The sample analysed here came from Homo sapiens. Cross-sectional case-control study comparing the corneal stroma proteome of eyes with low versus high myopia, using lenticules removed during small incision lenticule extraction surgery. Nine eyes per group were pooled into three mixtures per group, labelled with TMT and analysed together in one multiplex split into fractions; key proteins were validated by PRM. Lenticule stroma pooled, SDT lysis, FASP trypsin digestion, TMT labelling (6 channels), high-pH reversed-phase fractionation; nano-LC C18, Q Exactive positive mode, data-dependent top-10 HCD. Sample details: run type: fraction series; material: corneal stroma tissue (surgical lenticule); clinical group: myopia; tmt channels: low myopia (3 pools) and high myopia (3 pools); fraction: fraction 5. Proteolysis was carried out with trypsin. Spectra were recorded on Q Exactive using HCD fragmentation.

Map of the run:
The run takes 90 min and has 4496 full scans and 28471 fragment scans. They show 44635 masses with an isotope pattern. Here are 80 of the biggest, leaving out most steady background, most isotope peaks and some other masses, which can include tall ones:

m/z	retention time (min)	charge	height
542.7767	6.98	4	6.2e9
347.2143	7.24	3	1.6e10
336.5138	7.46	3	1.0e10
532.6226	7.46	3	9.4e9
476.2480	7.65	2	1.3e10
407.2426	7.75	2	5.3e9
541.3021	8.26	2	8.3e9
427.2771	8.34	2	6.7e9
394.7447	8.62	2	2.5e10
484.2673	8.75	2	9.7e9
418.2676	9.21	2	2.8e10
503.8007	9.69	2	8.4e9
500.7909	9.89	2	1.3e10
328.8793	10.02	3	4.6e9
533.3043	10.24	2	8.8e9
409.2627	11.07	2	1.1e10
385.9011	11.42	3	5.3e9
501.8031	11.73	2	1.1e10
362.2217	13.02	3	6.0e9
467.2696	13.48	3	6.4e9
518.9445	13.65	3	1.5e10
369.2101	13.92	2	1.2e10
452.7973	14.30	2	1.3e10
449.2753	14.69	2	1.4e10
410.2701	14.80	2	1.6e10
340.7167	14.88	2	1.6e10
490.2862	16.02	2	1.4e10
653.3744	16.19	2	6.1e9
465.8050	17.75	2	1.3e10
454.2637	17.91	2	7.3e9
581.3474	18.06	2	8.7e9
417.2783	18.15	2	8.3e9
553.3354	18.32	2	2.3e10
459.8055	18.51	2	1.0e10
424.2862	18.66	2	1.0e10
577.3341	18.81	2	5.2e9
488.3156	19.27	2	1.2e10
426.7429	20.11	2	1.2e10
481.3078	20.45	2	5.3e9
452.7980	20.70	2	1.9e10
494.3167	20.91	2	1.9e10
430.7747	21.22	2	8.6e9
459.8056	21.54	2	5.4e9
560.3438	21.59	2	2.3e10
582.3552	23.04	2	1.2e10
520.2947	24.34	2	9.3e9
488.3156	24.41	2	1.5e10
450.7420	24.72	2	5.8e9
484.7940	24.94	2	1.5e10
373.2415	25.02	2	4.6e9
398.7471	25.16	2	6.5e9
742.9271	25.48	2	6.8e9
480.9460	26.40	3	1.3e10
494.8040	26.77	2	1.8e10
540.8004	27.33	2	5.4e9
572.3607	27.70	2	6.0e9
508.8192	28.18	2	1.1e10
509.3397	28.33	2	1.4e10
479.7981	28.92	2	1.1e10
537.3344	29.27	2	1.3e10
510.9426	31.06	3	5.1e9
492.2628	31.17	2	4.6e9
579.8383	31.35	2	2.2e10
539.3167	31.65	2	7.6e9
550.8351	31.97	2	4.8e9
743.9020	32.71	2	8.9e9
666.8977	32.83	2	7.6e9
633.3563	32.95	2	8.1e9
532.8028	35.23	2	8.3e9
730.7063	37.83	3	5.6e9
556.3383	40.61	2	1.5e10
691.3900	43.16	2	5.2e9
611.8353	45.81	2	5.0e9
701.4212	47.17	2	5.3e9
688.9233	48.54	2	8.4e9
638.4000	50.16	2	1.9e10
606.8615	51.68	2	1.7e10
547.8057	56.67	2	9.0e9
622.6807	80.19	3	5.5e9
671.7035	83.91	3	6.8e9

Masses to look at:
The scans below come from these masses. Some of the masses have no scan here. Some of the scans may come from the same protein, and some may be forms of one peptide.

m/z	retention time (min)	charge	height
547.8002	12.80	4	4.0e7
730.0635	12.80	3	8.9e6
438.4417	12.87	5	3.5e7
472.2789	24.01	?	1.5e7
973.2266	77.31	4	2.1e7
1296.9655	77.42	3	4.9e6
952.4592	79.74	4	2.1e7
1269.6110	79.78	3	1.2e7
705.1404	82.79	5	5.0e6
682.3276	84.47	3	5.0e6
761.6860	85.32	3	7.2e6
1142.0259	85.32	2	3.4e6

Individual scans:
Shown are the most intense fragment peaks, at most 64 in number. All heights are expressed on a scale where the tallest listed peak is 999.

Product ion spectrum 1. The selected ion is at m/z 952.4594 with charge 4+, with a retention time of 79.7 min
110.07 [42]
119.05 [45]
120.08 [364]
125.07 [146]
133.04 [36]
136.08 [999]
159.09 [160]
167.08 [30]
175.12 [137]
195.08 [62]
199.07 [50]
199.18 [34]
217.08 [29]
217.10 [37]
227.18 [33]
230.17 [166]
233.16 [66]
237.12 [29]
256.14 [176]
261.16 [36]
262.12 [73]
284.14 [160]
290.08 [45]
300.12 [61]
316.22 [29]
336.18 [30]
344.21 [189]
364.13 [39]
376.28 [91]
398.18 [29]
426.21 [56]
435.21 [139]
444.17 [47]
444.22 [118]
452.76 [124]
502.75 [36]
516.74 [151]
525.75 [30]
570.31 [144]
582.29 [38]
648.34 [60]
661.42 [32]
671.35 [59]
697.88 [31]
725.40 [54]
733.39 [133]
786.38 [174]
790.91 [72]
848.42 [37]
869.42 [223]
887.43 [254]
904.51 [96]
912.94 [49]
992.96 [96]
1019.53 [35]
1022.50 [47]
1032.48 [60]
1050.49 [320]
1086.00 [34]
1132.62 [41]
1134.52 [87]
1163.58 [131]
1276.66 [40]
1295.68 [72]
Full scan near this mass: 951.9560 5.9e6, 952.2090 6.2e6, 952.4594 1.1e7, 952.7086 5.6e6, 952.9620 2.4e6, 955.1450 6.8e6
Peak assignments:
- 120.08: immonium F
- 133.04: immonium C(cam)
- 136.08: immonium Y
- 159.09: immonium W
- 175.12: y_1
- 199.07: int(TD-H2O)
- 199.18: int(IL-CO)
- 217.08: int(TD)
- 227.18: int(IL)
- 230.17: intact tag
- 233.16: int(LF-CO)
- 256.14: int(PW-CO)
- 261.16: int(LF)
- 262.12: int(FN)
- 284.14: int(PW)
- 290.08: int(C(cam)E)
- 316.22: a_1
- 344.21: b_1
- 398.18: int(NPW)
- 444.17: int(PWC(cam))
- 452.76: y_5²⁺
- 570.31: b_3
- 648.34: y_8²⁺
- 661.42: y_3
- 671.35: b_4
- 697.88: y_9²⁺
- 733.39: y_10²⁺
- 786.38: b_5
- 790.91: y_11²⁺
- 848.42: y_12²⁺
- 869.42: b_6-H2O
- 887.43: b_6
- 904.51: y_5
- 912.94: y_13²⁺
- 992.96: y_14²⁺
- 1019.53: y_6
- 1022.50: a_7
- 1032.48: b_7-H2O
- 1050.49: b_7
- 1086.00: y_15²⁺
- 1132.62: y_7
- 1134.52: y_16²⁺
- 1163.58: b_8
- 1276.66: b_9
- 1295.68: y_8
Best hit: (tmt)-NPETDTYILFNPWC(cam)EDDAVYLDNEK(tmt)ER isolated at M+2 - confident, 98%
Source protein: Coagulation factor XIII A chain (F13A1, P00488)

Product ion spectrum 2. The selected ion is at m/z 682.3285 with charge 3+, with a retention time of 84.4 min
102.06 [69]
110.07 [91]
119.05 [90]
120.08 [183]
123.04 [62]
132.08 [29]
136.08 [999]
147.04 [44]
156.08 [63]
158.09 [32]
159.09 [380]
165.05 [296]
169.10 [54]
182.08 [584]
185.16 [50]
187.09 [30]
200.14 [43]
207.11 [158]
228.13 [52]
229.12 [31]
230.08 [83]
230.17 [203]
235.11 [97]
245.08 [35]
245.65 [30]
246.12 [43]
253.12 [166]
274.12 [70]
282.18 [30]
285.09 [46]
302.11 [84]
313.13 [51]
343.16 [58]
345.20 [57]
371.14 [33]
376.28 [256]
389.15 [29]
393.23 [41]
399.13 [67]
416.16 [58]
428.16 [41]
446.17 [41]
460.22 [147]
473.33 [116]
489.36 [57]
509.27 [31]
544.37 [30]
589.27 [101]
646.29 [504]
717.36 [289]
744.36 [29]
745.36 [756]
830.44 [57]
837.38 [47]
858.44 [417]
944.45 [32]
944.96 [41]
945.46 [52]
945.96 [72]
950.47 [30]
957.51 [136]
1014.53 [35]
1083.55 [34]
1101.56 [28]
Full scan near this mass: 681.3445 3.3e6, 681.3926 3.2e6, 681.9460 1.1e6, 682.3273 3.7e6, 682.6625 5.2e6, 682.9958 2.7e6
Peak assignments:
- 102.06: immonium E
- 136.08: immonium Y
- 159.09: immonium W
- 182.08: y_1
- 200.14: int(NI-CO)
- 228.13: int(NI)
- 230.08: int(DN)
- 230.17: intact tag
- 235.11: y_2-H2O
- 245.08: int(DE)
- 246.12: int(SW-CO)
- 253.12: y_2
- 274.12: int(SW)
- 302.11: int(WD)
- 343.16: int(DNI)
- 345.20: b_1
- 371.14: int(SWD-H2O)
- 389.15: int(SWD)
- 416.16: int(WDN)
- 446.17: int(GSWD)
- 460.22: b_2
- 589.27: b_3
- 646.29: b_4
- 717.36: a_5
- 745.36: b_5
- 830.44: a_6
- 858.44: b_6
- 957.51: b_7
- 1014.53: b_8
- 1083.55: b_9-H2O
- 1101.56: b_9
Best hit: (tmt)-DDEGVLVGSWDNIYAY - confident, 99%
Source protein: Coagulation factor XIII A chain (F13A1, P00488)

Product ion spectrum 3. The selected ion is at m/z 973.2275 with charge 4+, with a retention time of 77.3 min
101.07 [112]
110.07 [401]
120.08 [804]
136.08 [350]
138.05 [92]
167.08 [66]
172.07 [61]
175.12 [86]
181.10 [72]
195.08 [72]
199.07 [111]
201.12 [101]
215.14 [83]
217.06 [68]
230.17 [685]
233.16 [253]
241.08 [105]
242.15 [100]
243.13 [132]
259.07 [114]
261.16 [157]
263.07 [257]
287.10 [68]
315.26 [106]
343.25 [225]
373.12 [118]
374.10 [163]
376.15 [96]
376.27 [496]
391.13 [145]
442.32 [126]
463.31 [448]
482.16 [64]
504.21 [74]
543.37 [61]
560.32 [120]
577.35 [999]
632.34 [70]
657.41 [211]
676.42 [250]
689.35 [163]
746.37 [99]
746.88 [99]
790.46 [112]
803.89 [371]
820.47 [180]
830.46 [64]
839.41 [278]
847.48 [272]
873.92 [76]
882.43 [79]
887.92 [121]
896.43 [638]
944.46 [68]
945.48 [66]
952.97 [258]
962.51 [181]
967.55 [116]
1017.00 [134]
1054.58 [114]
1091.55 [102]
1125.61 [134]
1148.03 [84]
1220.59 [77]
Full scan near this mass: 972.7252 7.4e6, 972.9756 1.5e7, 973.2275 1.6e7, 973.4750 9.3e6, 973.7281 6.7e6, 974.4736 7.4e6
Peak assignments:
- 101.07: immonium Q
- 110.07: immonium H
- 120.08: immonium F
- 136.08: immonium Y
- 172.07: int(GN)
- 201.12: int(VT)
- 215.14: int(LE-CO)
- 230.17: intact tag
- 233.16: int(IF-CO)
- 242.15: int(LQ)
- 243.13: int(LE)
- 261.16: int(IF)
- 263.07: int(M(ox)D)
- 287.10: int(DGN)
- 315.26: a_1
- 343.25: b_1
- 376.15: int(M(ox)DI)
- 376.27: y_1
- 391.13: int(QM(ox)D)
- 442.32: b_2
- 463.31: y_2
- 482.16: int(HDND)
- 504.21: int(LQM(ox)D)
- 543.37: b_3
- 560.32: y_3-NH3
- 577.35: y_3
- 657.41: b_4
- 676.42: y_4
- 689.35: b_10²⁺
- 746.37: b_11²⁺
- 746.88: b_11²⁺ iso1
- 790.46: y_5
- 803.89: b_12²⁺
- 820.47: b_5
- 830.46: y_6-NH3
- 839.41: b_13²⁺
- 847.48: y_6
- 887.92: b_14-NH3²⁺
- 896.43: b_14²⁺
- 944.46: b_15-NH3²⁺
- 945.48: y_7-NH3
- 952.97: b_15²⁺
- 962.51: y_7
- 967.55: b_6
- 1017.00: b_16²⁺
- 1054.58: b_7
- 1091.55: y_8
- 1125.61: b_8
- 1148.03: b_18²⁺
- 1220.59: y_9
Best hit: (tmt)-IVTNYFSAHDNDANLQM(ox)DIFLEEDGNVNSK(tmt) isolated at M+2 - confident, 99%
Source protein: Coagulation factor XIII A chain (F13A1, P00488)

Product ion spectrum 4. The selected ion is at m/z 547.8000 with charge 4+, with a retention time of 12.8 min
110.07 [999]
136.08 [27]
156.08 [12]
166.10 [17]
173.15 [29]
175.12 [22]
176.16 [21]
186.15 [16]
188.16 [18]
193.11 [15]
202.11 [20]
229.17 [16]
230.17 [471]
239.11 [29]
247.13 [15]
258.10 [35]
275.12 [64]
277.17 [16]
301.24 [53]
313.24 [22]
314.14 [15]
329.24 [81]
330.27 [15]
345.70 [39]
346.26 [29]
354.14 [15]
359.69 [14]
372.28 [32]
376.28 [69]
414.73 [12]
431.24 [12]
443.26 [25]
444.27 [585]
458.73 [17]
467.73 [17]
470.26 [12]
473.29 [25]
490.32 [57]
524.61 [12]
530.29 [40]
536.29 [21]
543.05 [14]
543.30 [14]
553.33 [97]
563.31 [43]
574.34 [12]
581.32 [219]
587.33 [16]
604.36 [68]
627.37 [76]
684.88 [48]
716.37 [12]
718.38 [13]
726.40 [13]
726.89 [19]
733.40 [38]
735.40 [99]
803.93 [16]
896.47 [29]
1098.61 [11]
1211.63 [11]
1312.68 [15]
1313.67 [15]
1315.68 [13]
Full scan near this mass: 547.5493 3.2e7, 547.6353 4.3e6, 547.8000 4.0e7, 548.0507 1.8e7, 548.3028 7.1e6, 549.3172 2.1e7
Peak assignments:
- 110.07: immonium H
- 136.08: immonium Y
- 230.17: intact tag
- 239.11: int(HT)
- 247.13: int(HH-CO)
- 275.12: int(HH)
- 301.24: a_1
- 329.24: b_1
- 354.14: int(HTD)
- 359.69: b_4²⁺
- 376.28: y_1
- 431.24: b_7³⁺
- 444.27: b_2
- 458.73: b_6-H2O²⁺
- 467.73: b_6²⁺
- 473.29: y_2-NH3
- 490.32: y_2
- 536.29: y_9³⁺
- 543.05: precursor-H2O⁴⁺
- 543.30: precursor-NH3⁴⁺
- 553.33: a_3
- 563.31: b_3-H2O
- 574.34: int(TDK(tmt))
- 581.32: b_3
- 587.33: y_3-NH3
- 604.36: y_3
- 627.37: y_6²⁺
- 684.88: y_7²⁺
- 718.38: b_4
- 726.40: y_8-H2O²⁺
- 726.89: y_8-NH3²⁺
- 733.40: y_4
- 735.40: y_8²⁺
- 803.93: y_9²⁺
- 896.47: y_5
Best hit: (tmt)-VDHHTDK(tmt)YENNK(tmt) isolated at M+1 - confident, 99%
Source protein: Coagulation factor XIII A chain (F13A1, P00488)

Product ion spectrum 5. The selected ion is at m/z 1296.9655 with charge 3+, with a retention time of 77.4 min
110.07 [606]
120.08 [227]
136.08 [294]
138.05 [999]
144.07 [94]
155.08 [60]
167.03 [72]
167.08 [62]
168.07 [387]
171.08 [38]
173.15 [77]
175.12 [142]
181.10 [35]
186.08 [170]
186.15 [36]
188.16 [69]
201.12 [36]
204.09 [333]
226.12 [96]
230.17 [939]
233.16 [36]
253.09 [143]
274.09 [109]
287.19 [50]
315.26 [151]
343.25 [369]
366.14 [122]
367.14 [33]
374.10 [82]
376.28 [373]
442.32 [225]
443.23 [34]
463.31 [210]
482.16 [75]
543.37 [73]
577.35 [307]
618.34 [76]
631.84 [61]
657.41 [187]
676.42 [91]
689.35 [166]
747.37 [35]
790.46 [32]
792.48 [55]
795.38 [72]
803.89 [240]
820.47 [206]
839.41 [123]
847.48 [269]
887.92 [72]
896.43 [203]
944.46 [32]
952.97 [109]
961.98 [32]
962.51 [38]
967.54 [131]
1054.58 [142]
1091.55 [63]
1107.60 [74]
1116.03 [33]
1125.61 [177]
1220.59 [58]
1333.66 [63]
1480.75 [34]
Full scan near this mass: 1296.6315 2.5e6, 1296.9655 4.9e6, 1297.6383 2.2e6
Peak assignments:
- 110.07: immonium H
- 120.08: immonium F
- 136.08: immonium Y
- 201.12: int(VT)
- 230.17: intact tag
- 253.09: int(HD)
- 315.26: a_1
- 343.25: b_1
- 367.14: int(HDN)
- 376.28: y_1
- 442.32: b_2
- 463.31: y_2
- 482.16: int(HDND)
- 543.37: b_3
- 577.35: y_3
- 631.84: b_9²⁺
- 657.41: b_4
- 676.42: y_4
- 689.35: b_10²⁺
- 790.46: y_5
- 792.48: a_5
- 795.38: b_12-NH3²⁺
- 803.89: b_12²⁺
- 820.47: b_5
- 839.41: b_13²⁺
- 847.48: y_6
- 887.92: b_14-NH3²⁺
- 896.43: b_14²⁺
- 944.46: b_15-NH3²⁺
- 952.97: b_15²⁺
- 962.51: y_7
- 967.54: b_6
- 1054.58: b_7
- 1091.55: y_8
- 1107.60: b_8-H2O
- 1125.61: b_8
- 1220.59: y_9
- 1480.75: y_11
Best hit: (tmt)-IVTNYFSAHDNDANLQM(ox)DIFLEEDGNVNSK(tmt) isolated at M+1 - confident, 98%
Source protein: Coagulation factor XIII A chain (F13A1, P00488)

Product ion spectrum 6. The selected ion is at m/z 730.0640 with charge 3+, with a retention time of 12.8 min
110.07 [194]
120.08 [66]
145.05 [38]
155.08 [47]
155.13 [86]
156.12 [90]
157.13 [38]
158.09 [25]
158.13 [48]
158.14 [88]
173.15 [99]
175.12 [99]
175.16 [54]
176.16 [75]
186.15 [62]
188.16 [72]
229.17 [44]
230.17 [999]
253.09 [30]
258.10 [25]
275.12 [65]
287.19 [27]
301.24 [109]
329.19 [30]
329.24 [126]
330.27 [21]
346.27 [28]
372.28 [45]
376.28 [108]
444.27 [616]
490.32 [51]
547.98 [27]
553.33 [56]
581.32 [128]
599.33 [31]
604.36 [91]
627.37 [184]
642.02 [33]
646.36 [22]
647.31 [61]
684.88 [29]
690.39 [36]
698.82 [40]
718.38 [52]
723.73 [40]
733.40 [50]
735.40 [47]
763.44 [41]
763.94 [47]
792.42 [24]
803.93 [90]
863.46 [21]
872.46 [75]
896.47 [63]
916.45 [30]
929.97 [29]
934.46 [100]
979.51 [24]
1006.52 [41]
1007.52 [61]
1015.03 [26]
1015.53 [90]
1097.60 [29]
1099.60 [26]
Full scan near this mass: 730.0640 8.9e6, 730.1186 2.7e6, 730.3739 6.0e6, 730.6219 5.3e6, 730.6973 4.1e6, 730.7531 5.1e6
Peak assignments:
- 110.07: immonium H
- 230.17: intact tag
- 253.09: int(DH)
- 275.12: int(HH)
- 301.24: a_1
- 329.24: b_1
- 376.28: y_1
- 444.27: b_2
- 490.32: y_2
- 553.33: a_3
- 581.32: b_3
- 604.36: y_3
- 627.37: y_6²⁺
- 646.36: b_7²⁺
- 684.88: y_7²⁺
- 690.39: a_4
- 718.38: b_4
- 723.73: precursor-H2O³⁺
- 733.40: y_4
- 735.40: y_8²⁺
- 792.42: b_9²⁺
- 803.93: y_9²⁺
- 863.46: y_10-H2O²⁺
- 872.46: y_10²⁺
- 896.47: y_5
- 916.45: b_6-H2O
- 929.97: y_11²⁺
- 934.46: b_6
Best hit: (tmt)-VDHHTDK(tmt)YENNK(tmt) isolated at M+1 - confident, 99%
Source protein: Coagulation factor XIII A chain (F13A1, P00488)

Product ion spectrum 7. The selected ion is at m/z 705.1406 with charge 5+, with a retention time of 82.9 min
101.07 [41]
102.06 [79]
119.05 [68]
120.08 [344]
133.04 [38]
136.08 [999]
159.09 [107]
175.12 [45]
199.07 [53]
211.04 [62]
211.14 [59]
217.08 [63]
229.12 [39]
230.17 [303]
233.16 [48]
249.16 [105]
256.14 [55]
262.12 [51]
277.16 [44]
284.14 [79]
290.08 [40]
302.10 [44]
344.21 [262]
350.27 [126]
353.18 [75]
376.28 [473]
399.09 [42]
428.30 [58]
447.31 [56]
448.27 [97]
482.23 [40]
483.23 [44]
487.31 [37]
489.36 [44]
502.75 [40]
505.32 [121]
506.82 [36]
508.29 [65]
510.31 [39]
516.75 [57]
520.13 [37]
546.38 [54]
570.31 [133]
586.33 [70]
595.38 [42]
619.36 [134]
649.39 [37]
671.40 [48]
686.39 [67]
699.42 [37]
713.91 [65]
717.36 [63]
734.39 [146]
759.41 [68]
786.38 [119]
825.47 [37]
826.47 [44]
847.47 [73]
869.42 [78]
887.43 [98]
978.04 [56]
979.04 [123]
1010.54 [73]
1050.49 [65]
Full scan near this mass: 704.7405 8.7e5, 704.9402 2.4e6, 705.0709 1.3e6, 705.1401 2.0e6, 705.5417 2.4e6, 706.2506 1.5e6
Peak assignments:
- 102.06: immonium E
- 120.08: immonium F
- 133.04: immonium C(cam)
- 136.08: immonium Y
- 159.09: immonium W
- 199.07: int(TD-H2O)
- 217.08: int(TD)
- 229.12: int(LD)
- 230.17: intact tag
- 249.16: int(YI-CO)
- 256.14: int(PW-CO)
- 262.12: int(FN)
- 277.16: int(YI)
- 284.14: int(PW)
- 290.08: int(C(cam)E)
- 302.10: int(DDA)
- 344.21: b_1
- 376.28: y_1
- 487.31: y_2-H2O
- 505.32: y_2
- 520.13: int(C(cam)EDD)
- 570.31: b_3
- 619.36: y_3
- 717.36: y_4-NH3
- 734.39: y_4
- 786.38: b_5
- 847.47: y_5
- 869.42: b_6-H2O
- 887.43: b_6
- 1010.54: y_6
- 1050.49: b_7
Best hit: (tmt)-NPETDTYILFNPWC(cam)EDDAVYLDNEK(tmt) isolated at M+2 - fairly confident, 90%
Source protein: Coagulation factor XIII A chain (F13A1, P00488)

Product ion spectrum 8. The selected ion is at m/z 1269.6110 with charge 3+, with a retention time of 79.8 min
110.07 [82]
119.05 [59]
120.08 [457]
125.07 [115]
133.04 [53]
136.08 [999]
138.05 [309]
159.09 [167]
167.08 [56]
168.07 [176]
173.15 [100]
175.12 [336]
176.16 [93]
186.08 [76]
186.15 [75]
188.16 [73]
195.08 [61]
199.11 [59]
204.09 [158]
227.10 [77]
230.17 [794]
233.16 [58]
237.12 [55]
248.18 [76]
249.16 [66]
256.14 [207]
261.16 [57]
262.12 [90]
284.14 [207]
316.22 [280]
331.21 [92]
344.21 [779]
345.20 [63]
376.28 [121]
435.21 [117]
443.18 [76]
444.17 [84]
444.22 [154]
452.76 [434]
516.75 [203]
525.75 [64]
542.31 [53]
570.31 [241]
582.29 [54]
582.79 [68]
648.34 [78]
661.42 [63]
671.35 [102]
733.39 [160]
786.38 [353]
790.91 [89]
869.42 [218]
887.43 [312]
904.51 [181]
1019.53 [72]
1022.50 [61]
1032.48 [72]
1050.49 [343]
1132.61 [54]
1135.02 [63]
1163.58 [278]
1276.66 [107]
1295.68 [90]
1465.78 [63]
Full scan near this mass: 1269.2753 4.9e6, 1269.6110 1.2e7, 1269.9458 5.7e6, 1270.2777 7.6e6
Peak assignments:
- 120.08: immonium F
- 133.04: immonium C(cam)
- 136.08: immonium Y
- 159.09: immonium W
- 175.12: y_1
- 199.11: int(PE-CO)
- 227.10: int(PE)
- 230.17: intact tag
- 233.16: int(LF-CO)
- 256.14: int(PW-CO)
- 261.16: int(LF)
- 262.12: int(FN)
- 284.14: int(PW)
- 316.22: a_1
- 331.21: y_3²⁺
- 344.21: b_1
- 443.18: int(PETD)
- 444.17: int(PWC(cam))
- 452.76: y_5²⁺
- 542.31: a_3
- 570.31: b_3
- 648.34: y_8²⁺
- 661.42: y_3
- 671.35: b_4
- 733.39: y_10²⁺
- 786.38: b_5
- 790.91: y_11²⁺
- 869.42: b_6-H2O
- 887.43: b_6
- 904.51: y_5
- 1019.53: y_6
- 1022.50: a_7
- 1032.48: b_7-H2O
- 1050.49: b_7
- 1132.61: y_7
- 1163.58: b_8
- 1276.66: b_9
- 1295.68: y_8
- 1465.78: y_10
Best hit: (tmt)-NPETDTYILFNPWC(cam)EDDAVYLDNEK(tmt)ER isolated at M+2 - confident, 99%
Source protein: Coagulation factor XIII A chain (F13A1, P00488)

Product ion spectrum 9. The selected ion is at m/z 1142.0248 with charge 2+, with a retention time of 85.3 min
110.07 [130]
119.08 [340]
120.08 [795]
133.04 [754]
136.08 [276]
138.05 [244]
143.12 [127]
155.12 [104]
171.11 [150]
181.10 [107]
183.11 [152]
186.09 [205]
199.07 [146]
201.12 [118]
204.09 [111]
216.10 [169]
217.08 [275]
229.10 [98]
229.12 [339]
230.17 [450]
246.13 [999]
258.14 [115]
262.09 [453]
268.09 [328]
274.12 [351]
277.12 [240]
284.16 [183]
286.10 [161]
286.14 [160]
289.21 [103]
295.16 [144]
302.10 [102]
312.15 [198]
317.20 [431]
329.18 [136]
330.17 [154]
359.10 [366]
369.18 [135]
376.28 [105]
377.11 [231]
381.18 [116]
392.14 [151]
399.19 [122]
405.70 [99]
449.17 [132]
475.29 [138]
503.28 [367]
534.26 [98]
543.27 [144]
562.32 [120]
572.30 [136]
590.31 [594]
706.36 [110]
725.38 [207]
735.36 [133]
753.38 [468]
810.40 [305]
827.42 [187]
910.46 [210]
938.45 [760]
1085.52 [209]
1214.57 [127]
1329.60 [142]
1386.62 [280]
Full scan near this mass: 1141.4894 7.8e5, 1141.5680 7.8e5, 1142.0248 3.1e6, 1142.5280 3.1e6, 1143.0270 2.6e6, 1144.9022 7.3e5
Peak assignments:
- 120.08: immonium F
- 133.04: immonium C(cam)
- 136.08: immonium Y
- 230.17: intact tag
- 286.14: int(DGI)
- 289.21: a_1
- 295.16: y_2
- 302.10: int(EDG)
- 312.15: int(LDT-H2O)
- 317.20: b_1
- 330.17: int(LDT)
- 359.10: int(DTC(cam)-H2O)
- 377.11: int(DTC(cam))
- 392.14: int(FED)
- 449.17: int(FEDG)
- 475.29: a_2
- 503.28: b_2
- 562.32: a_3
- 572.30: b_3-H2O
- 590.31: b_3
- 725.38: a_4
- 735.36: b_4-H2O
- 753.38: b_4
- 810.40: b_5
- 910.46: a_6
- 938.45: b_6
- 1085.52: b_7
- 1214.57: b_8
- 1329.60: b_9
- 1386.62: b_10
Best hit: (tmt)-SWSYGQFEDGILDTC(cam)LY - confident, 99%
Source protein: Coagulation factor XIII A chain (F13A1, P00488)

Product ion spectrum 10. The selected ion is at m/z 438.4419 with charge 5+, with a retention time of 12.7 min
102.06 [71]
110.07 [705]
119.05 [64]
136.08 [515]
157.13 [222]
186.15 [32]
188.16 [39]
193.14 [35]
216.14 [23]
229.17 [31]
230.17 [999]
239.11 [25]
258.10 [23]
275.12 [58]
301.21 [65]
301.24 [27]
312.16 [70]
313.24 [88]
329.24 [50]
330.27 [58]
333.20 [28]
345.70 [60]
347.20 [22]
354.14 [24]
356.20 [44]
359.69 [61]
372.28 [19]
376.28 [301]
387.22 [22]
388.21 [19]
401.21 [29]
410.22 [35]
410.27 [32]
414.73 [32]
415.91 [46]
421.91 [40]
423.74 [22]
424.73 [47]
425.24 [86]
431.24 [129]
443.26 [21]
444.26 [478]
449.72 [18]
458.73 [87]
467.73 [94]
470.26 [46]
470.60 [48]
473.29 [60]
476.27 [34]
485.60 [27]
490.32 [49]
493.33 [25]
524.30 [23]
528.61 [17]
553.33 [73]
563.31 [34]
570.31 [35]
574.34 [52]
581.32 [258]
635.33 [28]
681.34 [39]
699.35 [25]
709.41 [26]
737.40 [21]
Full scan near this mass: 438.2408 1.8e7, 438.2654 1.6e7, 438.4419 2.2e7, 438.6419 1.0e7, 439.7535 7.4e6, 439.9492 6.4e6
Peak assignments:
- 102.06: immonium E
- 110.07: immonium H
- 136.08: immonium Y
- 230.17: intact tag
- 239.11: int(HT)
- 275.12: int(HH)
- 301.24: a_1
- 312.16: b_6³⁺
- 329.24: b_1
- 354.14: int(HTD)
- 359.69: b_4²⁺
- 376.28: y_1
- 401.21: b_5-H2O²⁺
- 410.22: b_5²⁺
- 431.24: b_7³⁺
- 444.26: b_2
- 458.73: b_6-H2O²⁺
- 467.73: b_6²⁺
- 473.29: y_2-NH3
- 485.60: b_8³⁺
- 490.32: y_2
- 528.61: b_9³⁺
- 553.33: a_3
- 563.31: b_3-H2O
- 574.34: int(TDK(tmt))
- 581.32: b_3
- 737.40: int(TDK(tmt)Y)
Best hit: (tmt)-VDHHTDK(tmt)YENNK(tmt) isolated at M+1 - confident, 99%
Source protein: Coagulation factor XIII A chain (F13A1, P00488)

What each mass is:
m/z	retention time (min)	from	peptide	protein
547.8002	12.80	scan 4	(tmt)-VDHHTDK(tmt)YENNK(tmt) isolated at M+1	F13A1
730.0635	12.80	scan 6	(tmt)-VDHHTDK(tmt)YENNK(tmt) isolated at M+1	F13A1
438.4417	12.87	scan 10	(tmt)-VDHHTDK(tmt)YENNK(tmt) isolated at M+1	F13A1
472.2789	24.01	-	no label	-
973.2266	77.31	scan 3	(tmt)-IVTNYFSAHDNDANLQM(ox)DIFLEEDGNVNSK(tmt) isolated at M+2	F13A1
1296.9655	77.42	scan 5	(tmt)-IVTNYFSAHDNDANLQM(ox)DIFLEEDGNVNSK(tmt) isolated at M+1	F13A1
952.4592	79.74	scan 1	(tmt)-NPETDTYILFNPWC(cam)EDDAVYLDNEK(tmt)ER isolated at M+2	F13A1
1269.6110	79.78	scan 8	(tmt)-NPETDTYILFNPWC(cam)EDDAVYLDNEK(tmt)ER isolated at M+2	F13A1
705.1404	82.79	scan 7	(tmt)-NPETDTYILFNPWC(cam)EDDAVYLDNEK(tmt) isolated at M+2	F13A1
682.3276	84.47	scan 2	(tmt)-DDEGVLVGSWDNIYAY	F13A1
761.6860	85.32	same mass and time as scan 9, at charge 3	(tmt)-SWSYGQFEDGILDTC(cam)LY	F13A1
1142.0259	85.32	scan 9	(tmt)-SWSYGQFEDGILDTC(cam)LY	F13A1

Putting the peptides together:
- Scans 1, 2, 3, 4, 5, 6, 7, 8, 9 and 10: 6 peptides of Coagulation factor XIII A chain (F13A1, P00488). These scans cover residues 63-74, 176-202, 225-241, 271-286 and 335-364 of its 732 residues.